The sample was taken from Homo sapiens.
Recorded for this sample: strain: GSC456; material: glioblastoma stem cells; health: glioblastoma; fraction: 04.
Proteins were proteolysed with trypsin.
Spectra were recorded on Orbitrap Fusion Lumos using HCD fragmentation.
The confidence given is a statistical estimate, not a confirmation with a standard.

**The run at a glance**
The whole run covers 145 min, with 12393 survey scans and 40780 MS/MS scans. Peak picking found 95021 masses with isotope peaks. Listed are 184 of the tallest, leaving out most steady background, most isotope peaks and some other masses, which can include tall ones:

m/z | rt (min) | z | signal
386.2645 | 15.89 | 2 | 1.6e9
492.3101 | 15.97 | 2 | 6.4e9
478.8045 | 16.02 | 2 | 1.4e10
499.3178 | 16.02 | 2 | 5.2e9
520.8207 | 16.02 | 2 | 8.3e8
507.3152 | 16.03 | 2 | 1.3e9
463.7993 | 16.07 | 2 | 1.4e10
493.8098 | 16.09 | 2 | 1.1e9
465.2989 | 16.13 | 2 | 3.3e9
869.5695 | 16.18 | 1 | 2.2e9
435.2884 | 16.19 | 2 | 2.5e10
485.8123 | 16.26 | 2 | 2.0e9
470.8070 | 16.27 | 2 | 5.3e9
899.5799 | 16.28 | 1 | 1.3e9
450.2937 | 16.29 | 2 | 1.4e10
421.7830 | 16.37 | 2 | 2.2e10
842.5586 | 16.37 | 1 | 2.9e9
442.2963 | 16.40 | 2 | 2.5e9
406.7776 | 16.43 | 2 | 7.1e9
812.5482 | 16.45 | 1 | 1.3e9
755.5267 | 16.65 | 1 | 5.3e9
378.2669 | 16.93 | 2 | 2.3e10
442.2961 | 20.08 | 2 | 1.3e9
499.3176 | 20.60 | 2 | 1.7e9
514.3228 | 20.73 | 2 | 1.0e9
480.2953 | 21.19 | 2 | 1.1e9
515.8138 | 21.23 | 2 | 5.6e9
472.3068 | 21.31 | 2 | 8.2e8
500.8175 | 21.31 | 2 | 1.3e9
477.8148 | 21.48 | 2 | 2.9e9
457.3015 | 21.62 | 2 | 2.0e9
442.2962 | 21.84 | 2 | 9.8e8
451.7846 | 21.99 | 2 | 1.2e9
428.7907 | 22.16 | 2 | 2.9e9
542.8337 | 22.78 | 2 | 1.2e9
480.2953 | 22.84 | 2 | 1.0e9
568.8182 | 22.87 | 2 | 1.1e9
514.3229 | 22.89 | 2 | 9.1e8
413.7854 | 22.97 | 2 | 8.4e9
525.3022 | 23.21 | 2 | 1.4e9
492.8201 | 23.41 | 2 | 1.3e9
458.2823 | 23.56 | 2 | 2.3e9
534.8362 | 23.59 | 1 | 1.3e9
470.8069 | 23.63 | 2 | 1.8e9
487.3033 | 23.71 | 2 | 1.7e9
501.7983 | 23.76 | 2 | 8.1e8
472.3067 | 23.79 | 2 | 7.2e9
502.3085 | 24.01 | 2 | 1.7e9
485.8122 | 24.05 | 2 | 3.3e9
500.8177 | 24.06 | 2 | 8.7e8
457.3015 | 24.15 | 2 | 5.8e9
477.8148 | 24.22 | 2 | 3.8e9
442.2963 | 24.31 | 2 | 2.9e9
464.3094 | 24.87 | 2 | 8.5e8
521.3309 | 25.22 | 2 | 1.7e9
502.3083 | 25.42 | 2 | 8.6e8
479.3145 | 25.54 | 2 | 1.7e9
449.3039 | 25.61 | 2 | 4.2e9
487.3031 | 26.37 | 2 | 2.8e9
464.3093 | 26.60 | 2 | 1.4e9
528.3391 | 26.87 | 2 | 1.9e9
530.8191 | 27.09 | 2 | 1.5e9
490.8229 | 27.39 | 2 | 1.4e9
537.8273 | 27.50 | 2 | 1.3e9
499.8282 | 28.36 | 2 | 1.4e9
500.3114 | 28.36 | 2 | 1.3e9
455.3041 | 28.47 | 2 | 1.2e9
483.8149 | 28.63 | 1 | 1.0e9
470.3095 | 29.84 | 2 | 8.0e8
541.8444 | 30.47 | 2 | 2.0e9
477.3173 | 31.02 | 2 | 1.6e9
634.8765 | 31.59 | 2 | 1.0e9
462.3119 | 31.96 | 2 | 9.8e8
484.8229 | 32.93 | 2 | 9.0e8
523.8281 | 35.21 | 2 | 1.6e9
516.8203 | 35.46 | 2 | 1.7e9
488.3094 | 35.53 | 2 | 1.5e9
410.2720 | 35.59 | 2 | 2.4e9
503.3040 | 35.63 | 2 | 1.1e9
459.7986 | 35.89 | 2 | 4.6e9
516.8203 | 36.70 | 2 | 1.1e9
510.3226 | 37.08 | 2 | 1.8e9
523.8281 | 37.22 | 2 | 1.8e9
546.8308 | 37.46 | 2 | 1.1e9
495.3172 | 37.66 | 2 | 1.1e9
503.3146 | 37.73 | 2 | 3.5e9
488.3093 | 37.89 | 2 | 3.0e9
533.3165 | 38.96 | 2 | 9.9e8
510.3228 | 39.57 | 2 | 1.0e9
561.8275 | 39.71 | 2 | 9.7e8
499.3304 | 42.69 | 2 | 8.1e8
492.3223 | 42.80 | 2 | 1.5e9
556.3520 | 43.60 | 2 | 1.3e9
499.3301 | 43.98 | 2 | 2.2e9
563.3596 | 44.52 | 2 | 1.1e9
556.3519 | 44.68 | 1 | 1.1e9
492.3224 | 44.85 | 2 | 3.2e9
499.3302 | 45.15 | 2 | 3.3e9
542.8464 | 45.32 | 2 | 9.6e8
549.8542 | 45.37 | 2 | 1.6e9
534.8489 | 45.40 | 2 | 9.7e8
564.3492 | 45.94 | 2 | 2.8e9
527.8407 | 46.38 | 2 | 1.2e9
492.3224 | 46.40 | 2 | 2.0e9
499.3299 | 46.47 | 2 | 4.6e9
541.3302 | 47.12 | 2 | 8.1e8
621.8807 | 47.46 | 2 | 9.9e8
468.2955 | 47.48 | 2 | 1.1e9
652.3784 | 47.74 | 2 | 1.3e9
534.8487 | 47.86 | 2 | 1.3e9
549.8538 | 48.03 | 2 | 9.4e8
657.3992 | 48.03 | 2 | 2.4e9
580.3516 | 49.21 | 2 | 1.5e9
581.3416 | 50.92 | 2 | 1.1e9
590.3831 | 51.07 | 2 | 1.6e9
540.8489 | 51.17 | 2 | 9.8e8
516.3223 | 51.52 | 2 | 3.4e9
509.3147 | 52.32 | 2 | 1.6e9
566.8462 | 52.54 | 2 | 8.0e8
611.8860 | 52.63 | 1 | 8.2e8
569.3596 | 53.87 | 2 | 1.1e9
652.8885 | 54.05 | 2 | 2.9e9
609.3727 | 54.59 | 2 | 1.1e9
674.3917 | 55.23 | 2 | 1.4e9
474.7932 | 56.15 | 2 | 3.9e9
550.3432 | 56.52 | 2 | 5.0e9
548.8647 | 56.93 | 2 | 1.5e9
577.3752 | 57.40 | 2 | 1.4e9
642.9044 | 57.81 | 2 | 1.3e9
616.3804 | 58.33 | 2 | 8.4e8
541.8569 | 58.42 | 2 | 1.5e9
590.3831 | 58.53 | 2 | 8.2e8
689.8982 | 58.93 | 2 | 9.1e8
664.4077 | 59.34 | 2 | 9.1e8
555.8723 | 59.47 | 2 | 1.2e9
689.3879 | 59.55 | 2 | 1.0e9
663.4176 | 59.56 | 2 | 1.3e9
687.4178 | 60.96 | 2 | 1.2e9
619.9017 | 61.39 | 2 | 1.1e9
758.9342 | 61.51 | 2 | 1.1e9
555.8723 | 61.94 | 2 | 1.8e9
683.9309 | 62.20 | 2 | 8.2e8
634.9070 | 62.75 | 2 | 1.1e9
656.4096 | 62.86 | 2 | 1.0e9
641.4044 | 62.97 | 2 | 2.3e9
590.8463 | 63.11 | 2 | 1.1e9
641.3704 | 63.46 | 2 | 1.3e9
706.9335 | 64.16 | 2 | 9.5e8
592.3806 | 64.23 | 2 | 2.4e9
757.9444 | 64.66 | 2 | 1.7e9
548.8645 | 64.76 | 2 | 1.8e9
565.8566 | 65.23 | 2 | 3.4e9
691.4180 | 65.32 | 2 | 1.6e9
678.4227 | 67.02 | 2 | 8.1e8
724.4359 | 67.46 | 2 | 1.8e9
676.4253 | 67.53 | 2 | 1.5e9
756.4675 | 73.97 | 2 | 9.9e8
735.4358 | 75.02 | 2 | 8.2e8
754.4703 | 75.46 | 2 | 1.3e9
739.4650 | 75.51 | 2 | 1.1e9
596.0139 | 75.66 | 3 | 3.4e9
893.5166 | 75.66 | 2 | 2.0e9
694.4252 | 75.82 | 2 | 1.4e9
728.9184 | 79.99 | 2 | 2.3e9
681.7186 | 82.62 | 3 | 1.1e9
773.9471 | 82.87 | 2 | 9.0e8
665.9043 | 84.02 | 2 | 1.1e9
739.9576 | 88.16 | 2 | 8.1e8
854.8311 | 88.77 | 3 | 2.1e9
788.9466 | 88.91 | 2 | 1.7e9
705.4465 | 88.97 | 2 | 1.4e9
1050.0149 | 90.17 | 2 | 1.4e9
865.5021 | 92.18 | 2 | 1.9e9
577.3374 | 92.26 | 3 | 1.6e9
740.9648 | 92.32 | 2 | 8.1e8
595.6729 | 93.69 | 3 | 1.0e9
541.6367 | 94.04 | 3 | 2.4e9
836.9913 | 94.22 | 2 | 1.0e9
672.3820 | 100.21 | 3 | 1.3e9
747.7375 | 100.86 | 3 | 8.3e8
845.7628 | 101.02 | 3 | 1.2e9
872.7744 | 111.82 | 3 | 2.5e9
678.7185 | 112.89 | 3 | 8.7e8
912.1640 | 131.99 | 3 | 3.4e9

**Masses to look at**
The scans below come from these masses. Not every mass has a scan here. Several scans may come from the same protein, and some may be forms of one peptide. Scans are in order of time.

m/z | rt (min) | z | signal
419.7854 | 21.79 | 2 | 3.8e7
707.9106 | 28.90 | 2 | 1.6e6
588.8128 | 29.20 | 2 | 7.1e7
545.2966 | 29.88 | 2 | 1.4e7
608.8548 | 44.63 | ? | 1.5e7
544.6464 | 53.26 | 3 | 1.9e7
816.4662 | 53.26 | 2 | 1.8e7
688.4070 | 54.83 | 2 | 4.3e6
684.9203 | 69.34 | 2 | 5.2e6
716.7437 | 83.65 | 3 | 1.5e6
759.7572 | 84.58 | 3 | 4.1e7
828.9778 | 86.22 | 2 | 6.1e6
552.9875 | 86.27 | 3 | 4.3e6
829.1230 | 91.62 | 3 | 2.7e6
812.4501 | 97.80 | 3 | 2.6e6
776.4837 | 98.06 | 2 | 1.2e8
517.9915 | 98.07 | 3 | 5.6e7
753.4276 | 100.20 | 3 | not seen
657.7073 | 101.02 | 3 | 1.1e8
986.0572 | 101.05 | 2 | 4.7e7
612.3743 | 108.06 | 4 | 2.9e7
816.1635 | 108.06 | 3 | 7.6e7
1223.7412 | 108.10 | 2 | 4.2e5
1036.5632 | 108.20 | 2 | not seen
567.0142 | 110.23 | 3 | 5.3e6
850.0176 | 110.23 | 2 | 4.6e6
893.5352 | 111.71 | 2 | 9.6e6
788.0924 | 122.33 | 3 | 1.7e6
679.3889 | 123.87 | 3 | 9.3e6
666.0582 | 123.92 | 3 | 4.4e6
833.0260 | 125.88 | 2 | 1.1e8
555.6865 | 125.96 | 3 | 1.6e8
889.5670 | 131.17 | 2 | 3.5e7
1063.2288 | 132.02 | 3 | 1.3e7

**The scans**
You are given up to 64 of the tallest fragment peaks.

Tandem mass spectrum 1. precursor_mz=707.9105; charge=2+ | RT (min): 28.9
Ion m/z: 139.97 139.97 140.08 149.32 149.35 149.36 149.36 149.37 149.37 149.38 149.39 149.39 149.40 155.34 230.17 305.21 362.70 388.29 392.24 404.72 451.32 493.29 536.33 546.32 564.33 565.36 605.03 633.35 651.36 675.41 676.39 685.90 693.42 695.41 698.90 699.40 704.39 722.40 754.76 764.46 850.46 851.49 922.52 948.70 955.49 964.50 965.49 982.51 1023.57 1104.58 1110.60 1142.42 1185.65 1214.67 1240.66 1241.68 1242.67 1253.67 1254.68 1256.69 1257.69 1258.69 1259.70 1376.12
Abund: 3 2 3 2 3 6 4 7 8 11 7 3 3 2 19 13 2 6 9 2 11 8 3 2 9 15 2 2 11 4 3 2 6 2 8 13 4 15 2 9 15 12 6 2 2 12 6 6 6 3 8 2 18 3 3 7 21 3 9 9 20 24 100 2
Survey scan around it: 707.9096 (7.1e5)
Annotation:
- 451.32: y1 +K(tmtpro)
- 565.36: y2 +N
- 693.42: y3 +Q
- 764.46: y4 +A
- 851.49: y5 +S
- 922.52: y6 +A
- 1023.57: y7 +T
- 392.24: b1 +(tmtpro)-S
- 493.29: b2 +T
- 564.33: b3 +A
- 651.36: b4 +S
- 722.40: b5 +A
- 850.46: b6 +Q
- 964.50: b7 +N
- 675.41: y3-H2O
- 676.39: y3-NH3
- 546.32: b3-H2O
- 633.35: b4-H2O
- 704.39: b5-H2O
- 536.33: a3
- 698.90: p-H2O++
- 699.40: p-NH3++
- 305.21: whole tag
ID: (tmtpro)-STASAQNK(tmtpro)
ID confidence: 99%
Could also be: none found
Source protein: Fanconi anemia group D2 protein (FANCD2, Q9BXW9)

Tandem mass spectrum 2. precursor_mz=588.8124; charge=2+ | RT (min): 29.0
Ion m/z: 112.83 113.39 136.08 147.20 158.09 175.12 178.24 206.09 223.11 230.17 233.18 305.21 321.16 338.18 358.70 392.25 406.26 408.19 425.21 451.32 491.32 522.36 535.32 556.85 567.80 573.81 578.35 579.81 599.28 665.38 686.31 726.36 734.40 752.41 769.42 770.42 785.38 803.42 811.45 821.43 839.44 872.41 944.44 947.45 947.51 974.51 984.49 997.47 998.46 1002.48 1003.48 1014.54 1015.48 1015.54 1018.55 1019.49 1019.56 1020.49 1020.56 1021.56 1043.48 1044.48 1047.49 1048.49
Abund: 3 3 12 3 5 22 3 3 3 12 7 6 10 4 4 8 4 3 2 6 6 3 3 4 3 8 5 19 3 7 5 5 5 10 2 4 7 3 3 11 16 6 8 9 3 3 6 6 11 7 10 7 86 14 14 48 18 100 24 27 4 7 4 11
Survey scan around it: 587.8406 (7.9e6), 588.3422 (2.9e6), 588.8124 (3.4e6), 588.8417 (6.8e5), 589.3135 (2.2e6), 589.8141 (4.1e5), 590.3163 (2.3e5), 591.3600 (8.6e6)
Annotation:
- 175.12: y1 +R
- 338.18: y2 +Y
- 425.21: y3 +S
- 599.28: y5 +SS
- 686.31: y6 +S
- 785.38: y7 +V
- 392.25: b1 +(tmtpro)-S
- 491.32: b2 +V
- 578.35: b3 +S
- 665.38: b4 +S
- 752.41: b5 +S
- 839.44: b6 +S
- 158.09: y1-NH3
- 321.16: y2-NH3
- 408.19: y3-NH3
- 734.40: b5-H2O
- 821.43: b6-H2O
- 984.49: b7-H2O
- 811.45: a6
- 579.81: p-H2O++
- 136.08: Y immonium
- 305.21: whole tag
ID: (tmtpro)-SVSSSSYR
ID confidence: 99%
Could also be: none found
Source protein: Vimentin (VIM, P08670)

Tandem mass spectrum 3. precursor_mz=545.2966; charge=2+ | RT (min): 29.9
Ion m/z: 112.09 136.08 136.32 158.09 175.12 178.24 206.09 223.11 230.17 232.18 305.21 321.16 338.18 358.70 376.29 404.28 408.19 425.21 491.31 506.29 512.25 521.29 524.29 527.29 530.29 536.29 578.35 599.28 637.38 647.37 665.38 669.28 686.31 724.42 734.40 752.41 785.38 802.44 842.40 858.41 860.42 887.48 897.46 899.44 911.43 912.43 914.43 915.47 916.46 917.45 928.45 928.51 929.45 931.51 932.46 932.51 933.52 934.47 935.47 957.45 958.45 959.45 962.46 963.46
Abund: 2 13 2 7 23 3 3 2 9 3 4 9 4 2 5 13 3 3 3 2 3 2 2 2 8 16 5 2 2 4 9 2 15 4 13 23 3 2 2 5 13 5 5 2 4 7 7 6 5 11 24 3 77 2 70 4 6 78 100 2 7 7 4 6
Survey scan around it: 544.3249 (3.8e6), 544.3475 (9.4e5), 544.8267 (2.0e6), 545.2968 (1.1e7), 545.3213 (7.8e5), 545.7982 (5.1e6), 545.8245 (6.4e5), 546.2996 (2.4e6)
Compared with scan 2, this peptide measures about 87.03 Da lighter. Shared peaks include scan 2's y1, y2, y3, y5 and y6. Shifted by that mass: scan 2's b2 to 404.28 (b1 here), b3 to 491.31 (b2 here), b4 to 578.35 (b3 here), b5 to 665.38 (b4 here), b6 to 752.41 (b5 here).
Annotation:
- 175.12: y1 +R
- 338.18: y2 +Y
- 425.21: y3 +S
- 512.25: y4 +S
- 599.28: y5 +S
- 686.31: y6 +S
- 404.28: b1 +(tmtpro)-V
- 491.31: b2 +S
- 578.35: b3 +S
- 665.38: b4 +S
- 752.41: b5 +S
- 915.47: b6 +Y
- 158.09: y1-NH3
- 321.16: y2-NH3
- 408.19: y3-NH3
- 669.28: y6-NH3
- 647.37: b4-H2O
- 734.40: b5-H2O
- 897.46: b6-H2O
- 376.29: a1
- 637.38: a4
- 724.42: a5
- 887.48: a6
- 536.29: p-H2O++
- 112.09: R-NH3 immonium
- 136.08: Y immonium
- 305.21: whole tag
ID: (tmtpro)-VSSSSYR
ID confidence: 99%
Could also be: none found
Source protein: Vimentin (VIM, P08670)

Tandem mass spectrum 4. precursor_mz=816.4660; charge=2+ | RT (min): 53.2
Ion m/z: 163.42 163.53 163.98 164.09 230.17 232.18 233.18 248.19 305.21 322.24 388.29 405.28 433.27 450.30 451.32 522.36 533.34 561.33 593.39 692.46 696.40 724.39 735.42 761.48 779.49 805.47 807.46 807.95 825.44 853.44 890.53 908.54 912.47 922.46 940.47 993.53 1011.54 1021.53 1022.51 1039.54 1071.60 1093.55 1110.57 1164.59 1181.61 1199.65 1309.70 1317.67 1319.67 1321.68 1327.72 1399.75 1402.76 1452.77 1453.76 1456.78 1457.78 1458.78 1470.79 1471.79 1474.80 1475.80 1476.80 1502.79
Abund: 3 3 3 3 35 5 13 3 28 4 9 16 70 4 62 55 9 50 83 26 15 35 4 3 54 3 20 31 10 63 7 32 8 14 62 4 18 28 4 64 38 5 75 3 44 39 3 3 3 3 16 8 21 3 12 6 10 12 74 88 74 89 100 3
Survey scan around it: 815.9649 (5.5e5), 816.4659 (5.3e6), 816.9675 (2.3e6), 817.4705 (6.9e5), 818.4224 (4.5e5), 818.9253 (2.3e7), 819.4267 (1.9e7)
Annotation:
- 451.32: y1 +K(tmtpro)
- 522.36: y2 +A
- 593.39: y3 +A
- 692.46: y4 +V
- 779.49: y5 +S
- 908.54: y6 +E
- 1071.60: y7 +Y
- 1199.65: y8 +Q
- 433.27: b1 +(tmtpro)-Q
- 561.33: b2 +Q
- 724.39: b3 +Y
- 853.44: b4 +E
- 940.47: b5 +S
- 1039.54: b6 +V
- 1110.57: b7 +A
- 1181.61: b8 +A
- 761.48: y5-H2O
- 890.53: y6-H2O
- 922.46: b5-H2O
- 1021.53: b6-H2O
- 1022.51: b6-NH3
- 1093.55: b7-NH3
- 1164.59: b8-NH3
- 405.28: a1
- 533.34: a2
- 696.40: a3
- 825.44: a4
- 912.47: a5
- 1011.54: a6
- 807.46: p-H2O++
- 807.95: p-NH3++
- 305.21: whole tag
ID: (tmtpro)-QQYESVAAK(tmtpro)
ID confidence: 99%
Could also be: none found
Source protein: Vimentin (VIM, P08670)

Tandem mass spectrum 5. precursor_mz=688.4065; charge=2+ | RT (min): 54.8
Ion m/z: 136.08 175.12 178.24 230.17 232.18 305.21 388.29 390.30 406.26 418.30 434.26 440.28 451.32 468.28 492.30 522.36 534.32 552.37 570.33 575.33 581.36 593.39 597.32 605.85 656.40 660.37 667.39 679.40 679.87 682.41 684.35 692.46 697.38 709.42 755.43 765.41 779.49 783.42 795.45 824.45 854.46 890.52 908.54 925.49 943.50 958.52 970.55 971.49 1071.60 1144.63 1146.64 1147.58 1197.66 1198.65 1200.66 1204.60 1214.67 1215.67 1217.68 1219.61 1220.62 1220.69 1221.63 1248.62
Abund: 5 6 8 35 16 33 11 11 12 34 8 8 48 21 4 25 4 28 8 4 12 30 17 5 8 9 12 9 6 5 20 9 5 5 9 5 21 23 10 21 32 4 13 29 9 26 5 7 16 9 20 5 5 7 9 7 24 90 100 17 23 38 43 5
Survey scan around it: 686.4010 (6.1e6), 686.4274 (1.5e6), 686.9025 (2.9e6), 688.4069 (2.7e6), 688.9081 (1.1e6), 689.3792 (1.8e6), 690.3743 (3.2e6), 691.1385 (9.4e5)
Against scan 4, this peptide measures about 256.12 Da lighter. Recurring here: that scan's y1, y2, y3, y4, y5 and y6. Moved by the same mass: that scan's b3 to 468.28 (b1 here), b4 to 597.32 (b2 here), b5 to 684.35 (b3 here), b6 to 783.42 (b4 here), b7 to 854.46 (b5 here).
Annotation:
- 451.32: y1 +K(tmtpro)
- 522.36: y2 +A
- 593.39: y3 +A
- 692.46: y4 +V
- 779.49: y5 +S
- 908.54: y6 +E
- 468.28: b1 +(tmtpro)-Y
- 597.32: b2 +E
- 684.35: b3 +S
- 783.42: b4 +V
- 854.46: b5 +A
- 925.49: b6 +A
- 890.52: y6-H2O
- 765.41: b4-H2O
- 440.28: a1
- 755.43: a4
- 679.40: p-H2O++
- 136.08: Y immonium
- 305.21: whole tag
ID: (tmtpro)-YESVAAK(tmtpro)
ID confidence: 99%
Could also be: none found
Source protein: Vimentin (VIM, P08670)

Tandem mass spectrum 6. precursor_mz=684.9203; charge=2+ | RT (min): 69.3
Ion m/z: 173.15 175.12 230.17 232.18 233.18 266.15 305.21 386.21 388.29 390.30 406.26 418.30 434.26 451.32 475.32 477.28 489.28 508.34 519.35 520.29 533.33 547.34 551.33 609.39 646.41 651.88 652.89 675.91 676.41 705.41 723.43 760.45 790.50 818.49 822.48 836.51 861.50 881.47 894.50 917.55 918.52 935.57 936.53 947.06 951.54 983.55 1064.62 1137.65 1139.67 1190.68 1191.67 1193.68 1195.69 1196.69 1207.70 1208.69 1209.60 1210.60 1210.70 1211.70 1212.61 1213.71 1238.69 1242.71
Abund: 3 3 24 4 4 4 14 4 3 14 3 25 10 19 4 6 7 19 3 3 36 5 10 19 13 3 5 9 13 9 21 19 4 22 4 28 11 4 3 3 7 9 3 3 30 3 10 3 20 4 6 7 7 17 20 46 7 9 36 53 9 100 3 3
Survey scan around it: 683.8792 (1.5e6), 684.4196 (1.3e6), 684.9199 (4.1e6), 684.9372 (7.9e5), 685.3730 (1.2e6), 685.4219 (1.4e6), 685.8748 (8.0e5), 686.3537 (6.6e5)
Annotation:
- 451.32: y1 +K(tmtpro)
- 508.34: y2 +G
- 609.39: y3 +T
- 723.43: y4 +N
- 836.51: y5 +L
- 951.54: y6 +D
- 418.30: b1 +(tmtpro)-I
- 533.33: b2 +D
- 646.41: b3 +L
- 760.45: b4 +N
- 861.50: b5 +T
- 918.52: b6 +G
- 390.30: a1
- 675.91: p-H2O++
- 676.41: p-NH3++
- 305.21: whole tag
ID: (tmtpro)-IDLNTGK(tmtpro)
ID confidence: 99%
Could also be: none found
Source protein: DNA polymerase alpha catalytic subunit (POLA1, P09884)

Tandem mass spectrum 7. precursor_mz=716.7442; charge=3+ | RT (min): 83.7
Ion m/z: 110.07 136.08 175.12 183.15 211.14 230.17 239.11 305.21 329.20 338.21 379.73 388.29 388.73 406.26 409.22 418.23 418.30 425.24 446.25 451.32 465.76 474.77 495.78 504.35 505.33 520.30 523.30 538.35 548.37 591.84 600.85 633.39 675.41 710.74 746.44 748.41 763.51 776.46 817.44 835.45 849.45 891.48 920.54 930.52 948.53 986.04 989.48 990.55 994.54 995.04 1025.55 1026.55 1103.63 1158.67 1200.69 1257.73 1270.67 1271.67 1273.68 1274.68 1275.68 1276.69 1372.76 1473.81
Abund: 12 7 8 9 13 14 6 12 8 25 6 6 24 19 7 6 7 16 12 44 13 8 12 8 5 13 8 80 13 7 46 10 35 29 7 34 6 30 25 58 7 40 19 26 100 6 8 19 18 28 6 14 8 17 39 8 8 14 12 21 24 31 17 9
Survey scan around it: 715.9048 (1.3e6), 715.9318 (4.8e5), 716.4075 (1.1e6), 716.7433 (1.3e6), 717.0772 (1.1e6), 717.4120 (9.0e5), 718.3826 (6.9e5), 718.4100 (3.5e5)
Annotation:
- 451.32: y1 +K(tmtpro)
- 538.35: y2 +S
- 675.41: y3 +H
- 338.21: y3++
- 776.46: y4 +T
- 388.73: y4++
- 891.48: y5 +D
- 446.25: y5++
- 990.55: y6 +V
- 495.78: y6++
- 1103.63: y7 +L
- 1200.69: y8 +P
- 600.85: y8++
- 406.26: b1 +(tmtpro)-T
- 520.30: b2 +N
- 633.39: b3 +L
- 748.41: b4 +D
- 835.45: b5 +S
- 948.53: b6 +L
- 1158.67: b8 +PL
- 1257.73: b9 +V
- 1372.76: b10 +D
- 1473.81: b11 +T
- 849.45: b13++ +HS
- 329.20: y3-H2O++
- 379.73: y4-H2O++
- 591.84: y8-H2O++
- 817.44: b5-H2O
- 930.52: b6-H2O
- 920.54: a6
- 710.74: p-H2O+++
- 183.15: int(LP-CO)
- 211.14: int(LP)
- 239.11: int(TH)
- 425.24: int(PLVD)
- 110.07: H immonium
- 305.21: whole tag
ID: (tmtpro)-TNLDSLPLVDTHSK(tmtpro)
ID confidence: 99%
Could also be: none found
Source protein: Vimentin (VIM, P08670)

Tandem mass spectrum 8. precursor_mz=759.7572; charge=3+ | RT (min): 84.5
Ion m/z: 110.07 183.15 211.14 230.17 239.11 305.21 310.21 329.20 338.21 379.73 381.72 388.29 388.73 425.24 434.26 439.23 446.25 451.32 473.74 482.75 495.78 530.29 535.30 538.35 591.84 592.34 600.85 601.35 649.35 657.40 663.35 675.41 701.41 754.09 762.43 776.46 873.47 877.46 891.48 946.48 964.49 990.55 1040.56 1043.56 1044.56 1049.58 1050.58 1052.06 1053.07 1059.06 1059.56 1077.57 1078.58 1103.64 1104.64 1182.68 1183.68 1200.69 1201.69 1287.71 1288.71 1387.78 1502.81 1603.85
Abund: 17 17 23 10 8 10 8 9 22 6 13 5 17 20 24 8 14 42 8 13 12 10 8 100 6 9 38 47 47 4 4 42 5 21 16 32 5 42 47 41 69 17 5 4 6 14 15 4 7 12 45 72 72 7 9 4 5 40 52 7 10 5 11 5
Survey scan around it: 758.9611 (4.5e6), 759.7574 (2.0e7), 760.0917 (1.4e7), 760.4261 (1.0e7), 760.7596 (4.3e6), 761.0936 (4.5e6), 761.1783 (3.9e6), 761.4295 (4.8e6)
Compared with scan 7, the neutral mass is about 129.04 Da heavier. Recurring here: that scan's y4++, y5, y5++, y6, y6++, y7, y8 and y8++. Moved by the same mass: scan 7's b1 to 535.30 (b2 here), b2 to 649.35 (b3 here), b3 to 762.43 (b4 here), b4 to 877.46 (b5 here), b5 to 964.49 (b6 here).
Annotation:
- 451.32: y1 +K(tmtpro)
- 538.35: y2 +S
- 675.41: y3 +H
- 338.21: y3++
- 776.46: y4 +T
- 388.73: y4++
- 891.48: y5 +D
- 446.25: y5++
- 990.55: y6 +V
- 495.78: y6++
- 1103.64: y7 +L
- 1200.69: y8 +P
- 600.85: y8++
- 434.26: b1 +(tmtpro)-E
- 535.30: b2 +T
- 649.35: b3 +N
- 762.43: b4 +L
- 877.46: b5 +D
- 964.49: b6 +S
- 1077.57: b7 +L
- 1287.71: b9 +PL
- 657.40: y3-H2O
- 329.20: y3-H2O++
- 379.73: y4-H2O++
- 873.47: y5-H2O
- 1182.68: y8-H2O
- 591.84: y8-H2O++
- 946.48: b6-H2O
- 1059.56: b7-H2O
- 1049.58: a7
- 754.09: p-NH3+++
- 183.15: int(LP-CO)
- 211.14: int(LP)
- 239.11: int(TH)
- 310.21: int(PLV)
- 425.24: int(PLVD)
- 663.35: int(PLVDTH)
- 110.07: H immonium
- 305.21: whole tag
- 592.34: y8-H2O++ isotope
- 601.35: y8++ isotope
- 1050.58: a7 isotope
- 1078.58: b7 isotope
- 1104.64: y7 isotope
- 1183.68: y8-H2O isotope
- 1201.69: y8 isotope
- 1288.71: b9 isotope
ID: (tmtpro)-ETNLDSLPLVDTHSK(tmtpro)
ID confidence: 99%
Could also be: none found
Source protein: Vimentin (VIM, P08670)

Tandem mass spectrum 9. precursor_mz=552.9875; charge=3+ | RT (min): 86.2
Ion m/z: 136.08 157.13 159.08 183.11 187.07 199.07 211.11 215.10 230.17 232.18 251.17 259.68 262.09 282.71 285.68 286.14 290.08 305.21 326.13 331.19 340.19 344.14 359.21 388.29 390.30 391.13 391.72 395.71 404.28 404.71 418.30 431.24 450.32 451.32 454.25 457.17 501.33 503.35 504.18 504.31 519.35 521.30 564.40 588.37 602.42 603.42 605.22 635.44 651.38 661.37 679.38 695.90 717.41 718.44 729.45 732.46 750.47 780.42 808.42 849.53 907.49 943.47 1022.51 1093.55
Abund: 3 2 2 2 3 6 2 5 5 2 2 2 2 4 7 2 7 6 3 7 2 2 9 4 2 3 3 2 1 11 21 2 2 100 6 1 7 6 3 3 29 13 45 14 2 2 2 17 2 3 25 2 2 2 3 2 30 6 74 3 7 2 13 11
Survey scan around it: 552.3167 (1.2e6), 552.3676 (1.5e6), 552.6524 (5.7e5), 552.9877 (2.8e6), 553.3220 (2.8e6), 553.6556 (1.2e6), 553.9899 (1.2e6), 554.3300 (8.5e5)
Annotation:
- 451.32: y1 +K(tmtpro)
- 564.40: y2 +L
- 282.71: y2++
- 635.44: y3 +A
- 750.47: y4 +D
- 849.53: y5 +V
- 418.30: b1 +(tmtpro)-L
- 519.35: b2 +T
- 679.38: b3 +C(cam)
- 808.42: b4 +E
- 907.49: b5 +V
- 1022.51: b6 +D
- 1093.55: b7 +A
- 732.46: y4-H2O
- 501.33: b2-H2O
- 661.37: b3-H2O
- 390.30: a1
- 651.38: a3
- 780.42: a4
- 159.08: int(DA-CO)
- 187.07: int(DA)
- 215.10: int(VD)
- 262.09: int(TC(cam))
- 286.14: int(VDA)
- 290.08: int(C(cam)E)
- 326.13: int(EVD-H2O)
- 344.14: int(EVD)
- 391.13: int(TC(cam)E)
- 504.18: int(C(cam)EVD)
- 305.21: whole tag
ID: (tmtpro)-LTC(cam)EVDALK(tmtpro)
ID confidence: 99%
Could also be: none found
Source protein: Vimentin (VIM, P08670)

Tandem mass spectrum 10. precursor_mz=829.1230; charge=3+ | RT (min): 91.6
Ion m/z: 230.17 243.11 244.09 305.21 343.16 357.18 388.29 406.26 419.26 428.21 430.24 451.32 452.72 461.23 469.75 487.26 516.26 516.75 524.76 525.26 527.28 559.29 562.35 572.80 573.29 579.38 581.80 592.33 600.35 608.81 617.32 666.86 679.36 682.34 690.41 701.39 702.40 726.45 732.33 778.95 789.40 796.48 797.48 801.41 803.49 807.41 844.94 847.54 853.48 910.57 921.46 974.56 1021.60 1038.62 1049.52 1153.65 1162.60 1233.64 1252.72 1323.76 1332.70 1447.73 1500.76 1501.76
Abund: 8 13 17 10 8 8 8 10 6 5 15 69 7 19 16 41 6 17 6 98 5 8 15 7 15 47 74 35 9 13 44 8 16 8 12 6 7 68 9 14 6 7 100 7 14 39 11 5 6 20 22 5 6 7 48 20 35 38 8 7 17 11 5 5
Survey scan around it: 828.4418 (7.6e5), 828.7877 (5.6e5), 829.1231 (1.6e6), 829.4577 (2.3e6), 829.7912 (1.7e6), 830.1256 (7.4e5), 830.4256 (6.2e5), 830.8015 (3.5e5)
Annotation:
- 451.32: y1 +K(tmtpro)
- 579.38: y2 +Q
- 726.45: y3 +F
- 797.48: y4 +A
- 910.57: y5 +I
- 1038.62: y6 +Q
- 1153.65: y7 +D
- 1252.72: y8 +V
- 1323.76: y9 +A
- 406.26: b1 +(tmtpro)-T
- 592.33: b3 +GE
- 679.36: b4 +S
- 807.41: b5 +Q
- 921.46: b6 +N
- 1049.52: b7 +Q
- 1162.60: b8 +L
- 1233.64: b9 +A
- 1332.70: b10 +V
- 1447.73: b11 +D
- 562.35: y2-NH3
- 1021.60: y6-NH3
- 789.40: b5-H2O
- 243.11: int(QN)
- 244.09: int(DQ)
- 343.16: int(VDQ)
- 357.18: int(DQI)
- 428.21: int(DQIA)
- 305.21: whole tag
ID: (tmtpro)-TGESQNQLAVDQIAFQK(tmtpro)
ID confidence: 99%
Could also be: none found
Source protein: Fanconi anemia group D2 protein (FANCD2, Q9BXW9)

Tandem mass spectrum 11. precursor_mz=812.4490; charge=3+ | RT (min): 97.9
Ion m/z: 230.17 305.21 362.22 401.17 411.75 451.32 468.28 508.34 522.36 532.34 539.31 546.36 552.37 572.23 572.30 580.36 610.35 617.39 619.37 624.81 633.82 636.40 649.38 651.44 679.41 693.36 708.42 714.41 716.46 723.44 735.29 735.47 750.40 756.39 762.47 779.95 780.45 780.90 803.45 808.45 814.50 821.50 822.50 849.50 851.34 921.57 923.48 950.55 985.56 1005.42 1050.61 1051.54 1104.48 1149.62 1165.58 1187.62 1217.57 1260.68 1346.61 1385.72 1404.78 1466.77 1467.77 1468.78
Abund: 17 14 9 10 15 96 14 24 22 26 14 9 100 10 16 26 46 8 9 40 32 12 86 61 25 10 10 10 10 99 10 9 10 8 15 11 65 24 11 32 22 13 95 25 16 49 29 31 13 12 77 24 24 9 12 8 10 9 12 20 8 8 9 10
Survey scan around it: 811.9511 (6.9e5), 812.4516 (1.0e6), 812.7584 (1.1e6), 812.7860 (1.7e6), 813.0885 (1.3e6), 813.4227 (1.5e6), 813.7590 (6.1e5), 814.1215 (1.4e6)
Annotation:
- 451.32: y1 +K(tmtpro)
- 552.37: y2 +T
- 651.44: y3 +V
- 814.50: y4 +Y
- 985.56: y6 +GN
- 1187.62: y8 +SD
- 1385.72: y10 +PT
- 693.36: y10++
- 468.28: b1 +(tmtpro)-Y
- 539.31: b2 +A
- 610.35: b3 +A
- 723.44: b4 +L
- 822.50: b5 +V
- 921.57: b6 +V
- 1050.61: b7 +E
- 401.17: int(PTSD)
- 572.23: int(PTSDGN)
- 305.21: whole tag
ID: (tmtpro)-YAALVVEPTSDGNYVTK(tmtpro)
ID confidence: 99%
Could also be: none found
Source protein: DNA polymerase alpha catalytic subunit (POLA1, P09884)

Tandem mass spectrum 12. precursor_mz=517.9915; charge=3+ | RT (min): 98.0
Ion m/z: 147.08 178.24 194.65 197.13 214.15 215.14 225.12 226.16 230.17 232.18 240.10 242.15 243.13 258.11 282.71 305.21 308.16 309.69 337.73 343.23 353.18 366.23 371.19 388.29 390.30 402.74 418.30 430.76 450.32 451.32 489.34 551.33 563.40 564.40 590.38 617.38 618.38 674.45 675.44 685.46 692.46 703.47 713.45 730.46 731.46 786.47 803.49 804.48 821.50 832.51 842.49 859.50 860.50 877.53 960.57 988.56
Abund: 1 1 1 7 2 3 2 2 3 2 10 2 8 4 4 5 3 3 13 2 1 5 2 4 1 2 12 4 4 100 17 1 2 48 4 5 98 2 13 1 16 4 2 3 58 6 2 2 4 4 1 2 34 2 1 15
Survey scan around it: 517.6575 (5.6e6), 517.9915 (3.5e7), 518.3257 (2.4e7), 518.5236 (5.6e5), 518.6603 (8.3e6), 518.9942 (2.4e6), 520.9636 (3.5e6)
Annotation:
- 451.32: y1 +K(tmtpro)
- 226.16: y1++
- 564.40: y2 +L
- 282.71: y2++
- 692.46: y3 +Q
- 821.50: y4 +E
- 418.30: b1 +(tmtpro)-L
- 489.34: b2 +A
- 618.38: b3 +E
- 731.46: b4 +L
- 860.50: b5 +E
- 988.56: b6 +Q
- 674.45: y3-H2O
- 675.44: y3-NH3
- 803.49: y4-H2O
- 804.48: y4-NH3
- 402.74: y4-NH3++
- 713.45: b4-H2O
- 842.49: b5-H2O
- 390.30: a1
- 590.38: a3
- 703.47: a4
- 832.51: a5
- 960.57: a6
- 214.15: int(QL-CO)
- 215.14: int(EL-CO)
- 225.12: int(EL-H2O)
- 240.10: int(EQ-H2O)
- 242.15: int(QL)
- 243.13: int(EL)
- 258.11: int(EQ)
- 353.18: int(LEQ-H2O)
- 371.19: int(LEQ)
- 305.21: whole tag
ID: (tmtpro)-LAELEQLK(tmtpro)
ID confidence: 99%
Could also be: none found
Source protein: Vimentin (VIM, P08670)

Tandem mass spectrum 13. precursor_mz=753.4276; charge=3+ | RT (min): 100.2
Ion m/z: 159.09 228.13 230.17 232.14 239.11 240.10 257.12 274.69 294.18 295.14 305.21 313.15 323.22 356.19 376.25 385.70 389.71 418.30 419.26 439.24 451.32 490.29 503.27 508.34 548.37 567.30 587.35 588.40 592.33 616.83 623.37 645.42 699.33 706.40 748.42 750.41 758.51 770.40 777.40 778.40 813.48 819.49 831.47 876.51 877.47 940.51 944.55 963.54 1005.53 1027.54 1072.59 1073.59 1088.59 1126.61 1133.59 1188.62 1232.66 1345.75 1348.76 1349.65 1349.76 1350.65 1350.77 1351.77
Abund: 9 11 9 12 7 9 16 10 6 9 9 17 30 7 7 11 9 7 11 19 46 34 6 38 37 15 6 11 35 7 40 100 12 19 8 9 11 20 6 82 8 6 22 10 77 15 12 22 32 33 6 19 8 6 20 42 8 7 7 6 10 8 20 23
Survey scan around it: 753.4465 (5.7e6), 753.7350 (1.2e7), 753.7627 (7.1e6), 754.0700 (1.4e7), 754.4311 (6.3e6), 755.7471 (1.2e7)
Annotation:
- 451.32: y1 +K(tmtpro)
- 548.37: y2 +P
- 274.69: y2++
- 645.42: y3 +P
- 323.22: y3++
- 758.51: y4 +L
- 419.26: b1 +(tmtpro)-N
- 490.29: b2 +A
- 587.35: b3 +P
- 831.47: b5 +PF
- 944.55: b6 +L
- 1073.59: b7 +E
- 1188.62: b8 +D
- 295.14: int(PSQ-H2O)
- 313.15: int(PSQ)
- 699.33: int(PPFLED)
- 305.21: whole tag
ID: (tmtpro)-NAPPFLEDPSQLPPK(tmtpro)
ID confidence: 99%
Could also be: none found
Source protein: Mitochondrial import inner membrane translocase subunit Tim17-B (TIMM17B, O60830)

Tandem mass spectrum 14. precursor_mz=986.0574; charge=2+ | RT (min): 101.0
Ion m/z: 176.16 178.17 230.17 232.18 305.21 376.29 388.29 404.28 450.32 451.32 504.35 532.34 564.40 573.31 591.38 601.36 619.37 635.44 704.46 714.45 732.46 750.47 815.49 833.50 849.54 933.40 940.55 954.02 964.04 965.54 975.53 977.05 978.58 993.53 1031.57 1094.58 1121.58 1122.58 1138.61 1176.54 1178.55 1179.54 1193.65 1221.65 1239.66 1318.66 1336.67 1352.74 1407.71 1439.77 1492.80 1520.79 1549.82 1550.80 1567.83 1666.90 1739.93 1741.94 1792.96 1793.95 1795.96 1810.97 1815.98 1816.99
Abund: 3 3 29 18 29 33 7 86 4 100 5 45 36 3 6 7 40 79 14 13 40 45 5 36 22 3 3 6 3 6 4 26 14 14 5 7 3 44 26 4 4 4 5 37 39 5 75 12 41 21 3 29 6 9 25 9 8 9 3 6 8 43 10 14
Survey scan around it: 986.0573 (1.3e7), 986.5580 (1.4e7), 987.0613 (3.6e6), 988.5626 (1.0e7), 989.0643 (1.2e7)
Compared with scan 9, this peptide measures about 314.16 Da heavier. The peaks in common include scan 9's y1, y2, y3, y4 and y5. Shifted by that mass: scan 9's b1 to 732.46 (b4 here), b2 to 833.50 (b5 here), b3 to 993.53 (b6 here), b4 to 1122.58 (b7 here), b5 to 1221.65 (b8 here).
Annotation:
- 451.32: y1 +K(tmtpro)
- 564.40: y2 +L
- 635.44: y3 +A
- 750.47: y4 +D
- 849.54: y5 +V
- 978.58: y6 +E
- 1138.61: y7 +C(cam)
- 1239.66: y8 +T
- 1352.74: y9 +L
- 1439.77: y10 +S
- 1567.83: y11 +Q
- 404.28: b1 +(tmtpro)-V
- 532.34: b2 +Q
- 619.37: b3 +S
- 732.46: b4 +L
- 833.50: b5 +T
- 993.53: b6 +C(cam)
- 1122.58: b7 +E
- 1221.65: b8 +V
- 1336.67: b9 +D
- 1407.71: b10 +A
- 1520.79: b11 +L
- 1121.58: y7-NH3
- 1549.82: y11-H2O
- 1550.80: y11-NH3
- 601.36: b3-H2O
- 714.45: b4-H2O
- 815.49: b5-H2O
- 975.53: b6-H2O
- 1318.66: b9-H2O
- 376.29: a1
- 504.35: a2
- 591.38: a3
- 704.46: a4
- 965.54: a6
- 1094.58: a7
- 1193.65: a8
- 1492.80: a11
- 977.05: p-H2O++
- 305.21: whole tag
ID: (tmtpro)-VQSLTC(cam)EVDALK(tmtpro)
ID confidence: 99%
Could also be: none found
Source protein: Vimentin (VIM, P08670)

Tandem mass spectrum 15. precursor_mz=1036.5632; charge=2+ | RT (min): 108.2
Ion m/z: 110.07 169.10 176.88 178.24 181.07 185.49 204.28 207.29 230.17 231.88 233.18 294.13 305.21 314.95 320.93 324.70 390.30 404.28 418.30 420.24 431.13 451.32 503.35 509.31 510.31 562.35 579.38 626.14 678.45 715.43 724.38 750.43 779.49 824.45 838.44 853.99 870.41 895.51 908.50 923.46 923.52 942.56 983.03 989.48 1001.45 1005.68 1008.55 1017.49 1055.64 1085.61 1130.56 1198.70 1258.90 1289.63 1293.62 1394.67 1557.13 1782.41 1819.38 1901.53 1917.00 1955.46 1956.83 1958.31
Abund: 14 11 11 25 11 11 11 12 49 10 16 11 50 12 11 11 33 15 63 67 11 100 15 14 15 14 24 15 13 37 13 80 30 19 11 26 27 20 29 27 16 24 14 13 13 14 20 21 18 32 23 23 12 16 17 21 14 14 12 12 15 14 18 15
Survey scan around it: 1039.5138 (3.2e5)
Annotation:
- 451.32: y1 +K(tmtpro)
- 579.38: y2 +Q
- 678.45: y3 +V
- 779.49: y4 +T
- 942.56: y5 +Y
- 1055.64: y6 +L
- 420.24: b1 +(tmtpro)-N(deam)
- 870.41: b5
- 1017.49: b6 +F
- 1130.56: b7 +L
- 1293.62: b8 +Y
- 1394.67: b9 +T
- 562.35: y2-NH3
- 989.48: a6
- 305.21: whole tag
ID: (tmtpro)-N(deam)GTYEFLYTVQK(tmtpro)
ID confidence: 99%
Could also be: none found
Source protein: Tripartite motif-containing protein 2 (TRIM2, Q9C040)

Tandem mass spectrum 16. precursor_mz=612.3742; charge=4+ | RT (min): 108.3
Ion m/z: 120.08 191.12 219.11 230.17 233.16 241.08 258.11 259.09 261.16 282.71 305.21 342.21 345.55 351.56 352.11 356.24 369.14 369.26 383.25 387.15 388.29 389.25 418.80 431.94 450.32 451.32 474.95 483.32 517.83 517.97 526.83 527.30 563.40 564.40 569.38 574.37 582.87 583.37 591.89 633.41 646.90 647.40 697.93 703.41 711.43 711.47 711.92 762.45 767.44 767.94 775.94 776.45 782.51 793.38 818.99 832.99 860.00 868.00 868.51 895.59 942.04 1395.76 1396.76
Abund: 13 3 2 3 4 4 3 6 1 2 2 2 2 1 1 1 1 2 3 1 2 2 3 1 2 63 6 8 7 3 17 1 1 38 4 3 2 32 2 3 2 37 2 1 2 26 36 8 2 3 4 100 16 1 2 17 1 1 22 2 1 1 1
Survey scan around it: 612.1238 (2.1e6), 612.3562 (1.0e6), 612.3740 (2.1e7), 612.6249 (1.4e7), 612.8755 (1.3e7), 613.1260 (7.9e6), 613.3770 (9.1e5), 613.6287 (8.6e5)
Annotation:
- 451.32: y1 +K(tmtpro)
- 564.40: y2 +L
- 282.71: y2++
- 711.47: y3 +F
- 356.24: y3++
- 782.51: y4 +A
- 895.59: y5 +I
- 369.26: b1++ +(tmtpro)-K(tmtpro)
- 418.80: b2++ +V
- 483.32: b3++ +E
- 526.83: b4++ +S
- 583.37: b5++ +L
- 647.40: b6++ +Q
- 711.92: b7++ +E
- 776.45: b8++ +E
- 832.99: b9++ +I
- 868.51: b10++ +A
- 942.04: b11++ +F
- 383.25: y4-NH3++
- 517.83: b4-H2O++
- 574.37: b5-H2O++
- 703.41: b7-NH3++
- 767.44: b8-H2O++
- 767.94: b8-NH3++
- 860.00: b10-NH3++
- 191.12: int(AF-CO)
- 219.11: int(AF)
- 233.16: int(FL-CO)
- 241.08: int(EE-H2O)
- 258.11: int(QE)
- 259.09: int(EE)
- 261.16: int(FL)
- 369.14: int(QEE-H2O)
- 387.15: int(QEE)
- 120.08: F immonium
- 305.21: whole tag
ID: (tmtpro)-K(tmtpro)VESLQEEIAFLK(tmtpro)
ID confidence: 99%
Could also be: none found
Source protein: Vimentin (VIM, P08670)

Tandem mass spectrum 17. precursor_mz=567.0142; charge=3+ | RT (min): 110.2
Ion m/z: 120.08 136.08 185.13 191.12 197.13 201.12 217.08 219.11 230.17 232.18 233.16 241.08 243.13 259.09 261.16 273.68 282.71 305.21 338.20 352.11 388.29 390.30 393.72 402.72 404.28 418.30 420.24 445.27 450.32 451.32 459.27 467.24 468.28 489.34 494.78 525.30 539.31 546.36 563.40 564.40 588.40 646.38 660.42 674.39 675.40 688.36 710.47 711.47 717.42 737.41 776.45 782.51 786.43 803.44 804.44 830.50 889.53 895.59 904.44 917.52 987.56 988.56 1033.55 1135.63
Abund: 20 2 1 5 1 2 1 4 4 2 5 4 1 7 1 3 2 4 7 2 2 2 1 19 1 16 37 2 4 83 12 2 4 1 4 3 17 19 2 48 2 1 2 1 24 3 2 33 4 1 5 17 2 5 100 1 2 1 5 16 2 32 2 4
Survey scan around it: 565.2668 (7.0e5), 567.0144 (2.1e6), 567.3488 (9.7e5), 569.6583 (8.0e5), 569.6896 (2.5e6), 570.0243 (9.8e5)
Relative to scan 16, this peptide measures about 747.45 Da lighter. Recurring here: that scan's y1, y2, y2++, y3, y4 and y5.
Annotation:
- 451.32: y1 +K(tmtpro)
- 564.40: y2 +L
- 282.71: y2++
- 711.47: y3 +F
- 782.51: y4 +A
- 895.59: y5 +I
- 418.30: b1 +(tmtpro)-L
- 546.36: b2 +Q
- 675.40: b3 +E
- 804.44: b4 +E
- 917.52: b5 +I
- 988.56: b6 +A
- 1135.63: b7 +F
- 786.43: b4-H2O
- 390.30: a1
- 776.45: a4
- 889.53: a5
- 185.13: int(IA)
- 191.12: int(AF-CO)
- 219.11: int(AF)
- 233.16: int(FL-CO)
- 241.08: int(EE-H2O)
- 243.13: int(EI)
- 259.09: int(EE)
- 261.16: int(FL)
- 120.08: F immonium
- 305.21: whole tag
ID: (tmtpro)-LQEEIAFLK(tmtpro)
ID confidence: 99%
Could also be: none found
Source protein: Vimentin (VIM, P08670)

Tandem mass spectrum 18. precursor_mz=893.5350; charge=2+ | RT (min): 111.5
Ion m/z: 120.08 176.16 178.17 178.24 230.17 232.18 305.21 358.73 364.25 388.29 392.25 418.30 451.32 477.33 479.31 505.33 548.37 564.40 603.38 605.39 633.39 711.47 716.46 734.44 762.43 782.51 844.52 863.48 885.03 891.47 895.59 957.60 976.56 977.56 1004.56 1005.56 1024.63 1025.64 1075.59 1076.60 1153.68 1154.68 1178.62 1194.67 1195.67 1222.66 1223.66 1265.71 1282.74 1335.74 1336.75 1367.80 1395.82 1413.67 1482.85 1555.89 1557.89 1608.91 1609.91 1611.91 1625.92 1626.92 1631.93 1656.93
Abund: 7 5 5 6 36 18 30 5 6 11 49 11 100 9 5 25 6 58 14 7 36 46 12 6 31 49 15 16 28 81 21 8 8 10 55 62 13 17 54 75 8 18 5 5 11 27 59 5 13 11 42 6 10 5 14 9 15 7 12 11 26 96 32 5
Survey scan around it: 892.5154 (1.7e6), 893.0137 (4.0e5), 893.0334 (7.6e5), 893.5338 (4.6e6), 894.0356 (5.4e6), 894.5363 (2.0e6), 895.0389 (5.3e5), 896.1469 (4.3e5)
Relative to scan 17, this peptide measures about 87.03 Da heavier. The peaks in common include scan 17's y1, y2, y3, y4 and y5. Moved by the same mass: that scan's b1 to 505.33 (b2 here), b2 to 633.39 (b3 here), b3 to 762.43 (b4 here), b4 to 891.47 (b5 here), b5 to 1004.56 (b6 here).
Annotation:
- 451.32: y1 +K(tmtpro)
- 564.40: y2 +L
- 711.47: y3 +F
- 782.51: y4 +A
- 895.59: y5 +I
- 1024.63: y6 +E
- 1153.68: y7 +E
- 392.25: b1 +(tmtpro)-S
- 505.33: b2 +L
- 633.39: b3 +Q
- 762.43: b4 +E
- 891.47: b5 +E
- 1004.56: b6 +I
- 1075.59: b7 +A
- 1222.66: b8 +F
- 1335.74: b9 +L
- 364.25: a1
- 477.33: a2
- 605.39: a3
- 734.44: a4
- 863.48: a5
- 976.56: a6
- 1194.67: a8
- 120.08: F immonium
- 305.21: whole tag
- 977.56: a6 isotope
- 1005.56: b6 isotope
ID: (tmtpro)-SLQEEIAFLK(tmtpro)
ID confidence: 99%
Could also be: none found
Source protein: Vimentin (VIM, P08670)

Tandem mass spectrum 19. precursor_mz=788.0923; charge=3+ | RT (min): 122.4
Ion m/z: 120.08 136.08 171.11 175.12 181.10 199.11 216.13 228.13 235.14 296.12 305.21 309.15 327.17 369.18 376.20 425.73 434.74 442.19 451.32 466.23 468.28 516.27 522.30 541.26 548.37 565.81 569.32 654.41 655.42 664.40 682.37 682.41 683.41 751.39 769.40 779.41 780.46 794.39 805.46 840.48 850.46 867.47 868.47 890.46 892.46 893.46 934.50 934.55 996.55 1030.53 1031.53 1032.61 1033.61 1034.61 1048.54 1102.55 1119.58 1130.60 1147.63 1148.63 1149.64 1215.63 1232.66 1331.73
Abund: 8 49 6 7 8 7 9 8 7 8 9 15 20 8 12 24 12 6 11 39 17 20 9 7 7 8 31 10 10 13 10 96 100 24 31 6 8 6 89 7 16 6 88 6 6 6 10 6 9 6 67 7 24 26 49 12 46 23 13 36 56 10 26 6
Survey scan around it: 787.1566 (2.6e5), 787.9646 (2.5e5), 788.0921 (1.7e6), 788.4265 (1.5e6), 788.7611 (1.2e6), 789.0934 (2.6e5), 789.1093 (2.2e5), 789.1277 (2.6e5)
Annotation:
- 175.12: y1 +R
- 522.30: y4 +ALY
- 805.46: y7 +PSV
- 934.50: y8 +E
- 1048.54: y9 +N
- 1119.58: y10 +A
- 1232.66: y11 +L
- 1331.73: y12 +V
- 682.37: b3 +(tmtpro)-FTE
- 769.40: b4 +S
- 868.47: b5 +V
- 1031.53: b6 +Y
- 1130.60: b7 +V
- 1030.53: y9-H2O
- 1102.55: y10-NH3
- 1215.63: y11-NH3
- 751.39: b4-H2O
- 850.46: b5-H2O
- 840.48: a5
- 171.11: int(VA)
- 120.08: F immonium
- 136.08: Y immonium
- 305.21: whole tag
ID: (tmtpro)-FTESVYVLANEPSVALYR
ID confidence: 99%
Could also be: none found
Source protein: BLOC-1-related complex subunit 8 (BORCS8, Q96FH0)

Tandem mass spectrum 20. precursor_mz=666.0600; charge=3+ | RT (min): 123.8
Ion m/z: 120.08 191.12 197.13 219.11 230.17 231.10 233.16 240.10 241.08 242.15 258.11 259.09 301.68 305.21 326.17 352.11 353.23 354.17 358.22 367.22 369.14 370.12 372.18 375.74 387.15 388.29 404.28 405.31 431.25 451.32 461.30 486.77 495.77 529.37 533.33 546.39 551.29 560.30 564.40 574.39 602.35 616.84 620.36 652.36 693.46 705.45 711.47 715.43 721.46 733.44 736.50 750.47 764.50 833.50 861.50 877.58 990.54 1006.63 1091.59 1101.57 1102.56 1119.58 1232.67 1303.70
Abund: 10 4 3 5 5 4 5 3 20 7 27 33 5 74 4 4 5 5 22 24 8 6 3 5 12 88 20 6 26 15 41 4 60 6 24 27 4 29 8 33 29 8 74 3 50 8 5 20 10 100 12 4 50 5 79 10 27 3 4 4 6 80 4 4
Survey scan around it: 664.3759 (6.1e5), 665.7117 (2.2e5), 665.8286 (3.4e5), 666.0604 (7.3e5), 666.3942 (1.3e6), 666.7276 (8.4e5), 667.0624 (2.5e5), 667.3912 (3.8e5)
Annotation: nothing assigned
ID: no reliable match

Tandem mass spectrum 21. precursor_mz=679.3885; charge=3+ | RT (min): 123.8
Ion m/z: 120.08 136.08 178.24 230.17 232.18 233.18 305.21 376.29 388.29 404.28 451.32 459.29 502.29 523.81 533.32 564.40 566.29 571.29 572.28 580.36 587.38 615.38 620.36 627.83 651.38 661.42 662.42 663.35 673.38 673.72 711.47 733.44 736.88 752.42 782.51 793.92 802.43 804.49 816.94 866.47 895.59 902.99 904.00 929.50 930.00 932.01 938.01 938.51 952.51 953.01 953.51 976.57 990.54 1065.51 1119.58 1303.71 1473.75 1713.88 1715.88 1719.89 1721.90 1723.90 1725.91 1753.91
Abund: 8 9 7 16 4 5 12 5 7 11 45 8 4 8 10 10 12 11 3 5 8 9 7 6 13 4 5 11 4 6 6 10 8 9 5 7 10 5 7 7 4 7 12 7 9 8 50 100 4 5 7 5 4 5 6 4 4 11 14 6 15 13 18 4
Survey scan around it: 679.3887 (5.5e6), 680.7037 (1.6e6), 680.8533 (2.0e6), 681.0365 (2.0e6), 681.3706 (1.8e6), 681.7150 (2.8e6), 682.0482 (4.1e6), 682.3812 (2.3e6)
Compared with scan 18, the neutral mass is about 250.09 Da heavier. Recurring here: scan 18's y1, y2, y3, y4 and y5.
Annotation:
- 451.32: y1 +K(tmtpro)
- 564.40: y2 +L
- 711.47: y3 +F
- 782.51: y4 +A
- 895.59: y5 +I
- 523.81: y6++ +E(na)
- 1303.71: y8 +QE
- 752.42: y10++ +SL
- 816.94: y11++ +E
- 404.28: b1 +(tmtpro)-V
- 533.32: b2 +E
- 620.36: b3 +S
- 733.44: b4 +L
- 990.54: b6 +QE
- 376.29: a1
- 673.38: p-H2O+++
- 673.72: p-NH3+++
- 120.08: F immonium
- 305.21: whole tag
ID: (tmtpro)-VESLQEEIAFLK(tmtpro) with a sodium ion in place of a proton (+21.982 Da); the site is not settled
ID confidence: 90%
Could also be: none found
Source protein: Vimentin (VIM, P08670)

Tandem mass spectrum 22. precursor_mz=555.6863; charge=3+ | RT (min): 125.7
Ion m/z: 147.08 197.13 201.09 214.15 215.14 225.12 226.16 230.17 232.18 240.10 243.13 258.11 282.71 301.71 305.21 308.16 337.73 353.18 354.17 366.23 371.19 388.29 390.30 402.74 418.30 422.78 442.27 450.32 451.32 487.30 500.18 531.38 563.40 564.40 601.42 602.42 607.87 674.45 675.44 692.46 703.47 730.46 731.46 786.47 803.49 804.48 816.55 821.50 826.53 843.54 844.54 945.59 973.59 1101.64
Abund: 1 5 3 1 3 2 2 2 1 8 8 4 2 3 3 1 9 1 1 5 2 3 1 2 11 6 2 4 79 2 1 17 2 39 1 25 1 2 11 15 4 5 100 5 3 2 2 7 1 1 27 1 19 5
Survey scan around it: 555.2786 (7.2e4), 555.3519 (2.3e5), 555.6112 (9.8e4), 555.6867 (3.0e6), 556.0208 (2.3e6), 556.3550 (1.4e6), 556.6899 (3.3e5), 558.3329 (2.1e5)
Against scan 12, this peptide measures about 113.08 Da heavier. The peaks in common include that scan's b1, y1, y1++, y2, y2++, y3 and y4. Shifted by that mass: that scan's b2 to 602.42 (b3 here), b3 to 731.46 (b4 here), b4 to 844.54 (b5 here), b5 to 973.59 (b6 here), b6 to 1101.64 (b7 here).
Annotation:
- 451.32: y1 +K(tmtpro)
- 226.16: y1++
- 564.40: y2 +L
- 282.71: y2++
- 692.46: y3 +Q
- 821.50: y4 +E
- 418.30: b1 +(tmtpro)-L
- 531.38: b2 +L
- 602.42: b3 +A
- 731.46: b4 +E
- 844.54: b5 +L
- 973.59: b6 +E
- 1101.64: b7 +Q
- 674.45: y3-H2O
- 675.44: y3-NH3
- 803.49: y4-H2O
- 804.48: y4-NH3
- 402.74: y4-NH3++
- 826.53: b5-H2O
- 390.30: a1
- 703.47: a4
- 816.55: a5
- 945.59: a6
- 201.09: int(AE)
- 215.14: int(EL-CO)
- 225.12: int(EL-H2O)
- 240.10: int(EQ-H2O)
- 243.13: int(EL)
- 258.11: int(EQ)
- 353.18: int(LEQ-H2O)
- 371.19: int(LEQ)
- 305.21: whole tag
ID: (tmtpro)-LLAELEQLK(tmtpro)
ID confidence: 99%
Could also be: none found
Source protein: Vimentin (VIM, P08670)

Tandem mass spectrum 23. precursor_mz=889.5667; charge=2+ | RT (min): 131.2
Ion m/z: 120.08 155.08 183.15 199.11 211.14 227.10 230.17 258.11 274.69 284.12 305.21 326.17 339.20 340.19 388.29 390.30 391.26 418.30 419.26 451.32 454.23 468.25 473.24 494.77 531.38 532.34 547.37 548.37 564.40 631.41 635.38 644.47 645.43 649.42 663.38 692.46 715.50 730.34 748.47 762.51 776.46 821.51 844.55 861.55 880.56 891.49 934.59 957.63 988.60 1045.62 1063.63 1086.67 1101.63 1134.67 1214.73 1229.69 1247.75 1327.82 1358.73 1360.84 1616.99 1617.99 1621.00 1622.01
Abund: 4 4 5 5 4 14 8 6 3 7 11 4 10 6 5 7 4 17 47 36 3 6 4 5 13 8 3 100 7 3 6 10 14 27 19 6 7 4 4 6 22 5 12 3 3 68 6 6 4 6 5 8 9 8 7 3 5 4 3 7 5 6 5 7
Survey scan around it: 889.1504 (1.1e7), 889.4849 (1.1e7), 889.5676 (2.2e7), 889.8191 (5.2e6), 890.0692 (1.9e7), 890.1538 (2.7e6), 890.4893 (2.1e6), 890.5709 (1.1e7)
Relative to scan 22, the neutral mass is about 113.08 Da heavier. The peaks in common include scan 22's b1, b2, y1, y2, y3 and y4. Shifted by that mass: scan 22's b3 to 715.50 (b4 here), b4 to 844.55 (b5 here), b5 to 957.63 (b6 here), b6 to 1086.67 (b7 here), b7 to 1214.73 (b8 here).
Annotation:
- 451.32: y1 +K(tmtpro)
- 564.40: y2 +L
- 692.46: y3 +Q
- 821.51: y4 +E
- 934.59: y5 +L
- 1063.63: y6 +E
- 1134.67: y7 +A
- 1247.75: y8 +L
- 1360.84: y9 +L
- 418.30: b1 +(tmtpro)-I
- 531.38: b2 +L
- 644.47: b3 +L
- 715.50: b4 +A
- 844.55: b5 +E
- 957.63: b6 +L
- 1086.67: b7 +E
- 1214.73: b8 +Q
- 1327.82: b9 +L
- 1045.62: y6-H2O
- 390.30: a1
- 880.56: p-H2O++
- 305.21: whole tag
ID: (tmtpro)-ILLAELEQLK(tmtpro)
ID confidence: 99%
Could also be: none found
Source protein: Vimentin (VIM, P08670)

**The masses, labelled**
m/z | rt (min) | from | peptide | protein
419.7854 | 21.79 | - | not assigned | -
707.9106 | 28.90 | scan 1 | (tmtpro)-STASAQNK(tmtpro) | FANCD2
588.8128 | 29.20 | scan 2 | (tmtpro)-SVSSSSYR | VIM
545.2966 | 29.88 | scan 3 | (tmtpro)-VSSSSYR | VIM
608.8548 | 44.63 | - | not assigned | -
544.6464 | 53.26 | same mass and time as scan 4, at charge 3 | (tmtpro)-QQYESVAAK(tmtpro) | VIM
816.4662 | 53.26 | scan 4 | (tmtpro)-QQYESVAAK(tmtpro) | VIM
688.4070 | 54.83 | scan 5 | (tmtpro)-YESVAAK(tmtpro) | VIM
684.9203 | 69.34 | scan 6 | (tmtpro)-IDLNTGK(tmtpro) | POLA1
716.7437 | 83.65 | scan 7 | (tmtpro)-TNLDSLPLVDTHSK(tmtpro) | VIM
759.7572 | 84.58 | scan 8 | (tmtpro)-ETNLDSLPLVDTHSK(tmtpro) | VIM
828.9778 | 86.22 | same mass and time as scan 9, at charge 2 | (tmtpro)-LTC(cam)EVDALK(tmtpro) | VIM
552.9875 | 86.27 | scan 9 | (tmtpro)-LTC(cam)EVDALK(tmtpro) | VIM
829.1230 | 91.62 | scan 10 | (tmtpro)-TGESQNQLAVDQIAFQK(tmtpro) | FANCD2
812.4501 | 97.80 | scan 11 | (tmtpro)-YAALVVEPTSDGNYVTK(tmtpro) | POLA1
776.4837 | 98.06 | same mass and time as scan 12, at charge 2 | (tmtpro)-LAELEQLK(tmtpro) | VIM
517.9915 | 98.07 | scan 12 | (tmtpro)-LAELEQLK(tmtpro) | VIM
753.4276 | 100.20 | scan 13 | (tmtpro)-NAPPFLEDPSQLPPK(tmtpro) | TIMM17B
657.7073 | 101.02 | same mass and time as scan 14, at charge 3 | (tmtpro)-VQSLTC(cam)EVDALK(tmtpro) | VIM
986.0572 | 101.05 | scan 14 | (tmtpro)-VQSLTC(cam)EVDALK(tmtpro) | VIM
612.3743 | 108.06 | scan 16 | (tmtpro)-K(tmtpro)VESLQEEIAFLK(tmtpro) | VIM
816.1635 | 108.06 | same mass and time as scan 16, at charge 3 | (tmtpro)-K(tmtpro)VESLQEEIAFLK(tmtpro) | VIM
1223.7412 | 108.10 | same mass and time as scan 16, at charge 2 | (tmtpro)-K(tmtpro)VESLQEEIAFLK(tmtpro) | VIM
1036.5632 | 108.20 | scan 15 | (tmtpro)-N(deam)GTYEFLYTVQK(tmtpro) | TRIM2
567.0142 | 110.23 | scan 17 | (tmtpro)-LQEEIAFLK(tmtpro) | VIM
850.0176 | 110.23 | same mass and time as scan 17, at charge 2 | (tmtpro)-LQEEIAFLK(tmtpro) | VIM
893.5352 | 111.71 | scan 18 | (tmtpro)-SLQEEIAFLK(tmtpro) | VIM
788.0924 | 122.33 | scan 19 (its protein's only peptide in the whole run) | (tmtpro)-FTESVYVLANEPSVALYR | BORCS8 (rests on one peptide)
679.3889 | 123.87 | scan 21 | (tmtpro)-VESLQEEIAFLK(tmtpro) and a sodium ion in place of a proton (+21.982 Da), position not fixed by the fragments | VIM
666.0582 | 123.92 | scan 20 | not assigned | -
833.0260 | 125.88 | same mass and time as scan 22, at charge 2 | (tmtpro)-LLAELEQLK(tmtpro) | VIM
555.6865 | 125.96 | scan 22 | (tmtpro)-LLAELEQLK(tmtpro) | VIM
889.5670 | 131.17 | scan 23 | (tmtpro)-ILLAELEQLK(tmtpro) | VIM
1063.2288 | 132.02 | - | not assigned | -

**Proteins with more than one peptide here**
- Scans 1 and 10: 2 peptides of Fanconi anemia group D2 protein (FANCD2, Q9BXW9). These scans cover residues 61-77 and 1145-1152 of its 1451 residues.
- Scans 2, 3, 4, 5, 7, 8, 9, 12, 14, 16, 17, 18, 21, 22 and 23: 15 peptides of Vimentin (VIM, P08670). These scans cover residues 5-12, 130-139, 223-235, 274-282, 323-334 and 425-439 of its 466 residues.
- Scans 6 and 11: 2 peptides of DNA polymerase alpha catalytic subunit (POLA1, P09884). These scans cover residues 396-402 and 1055-1071 of its 1462 residues.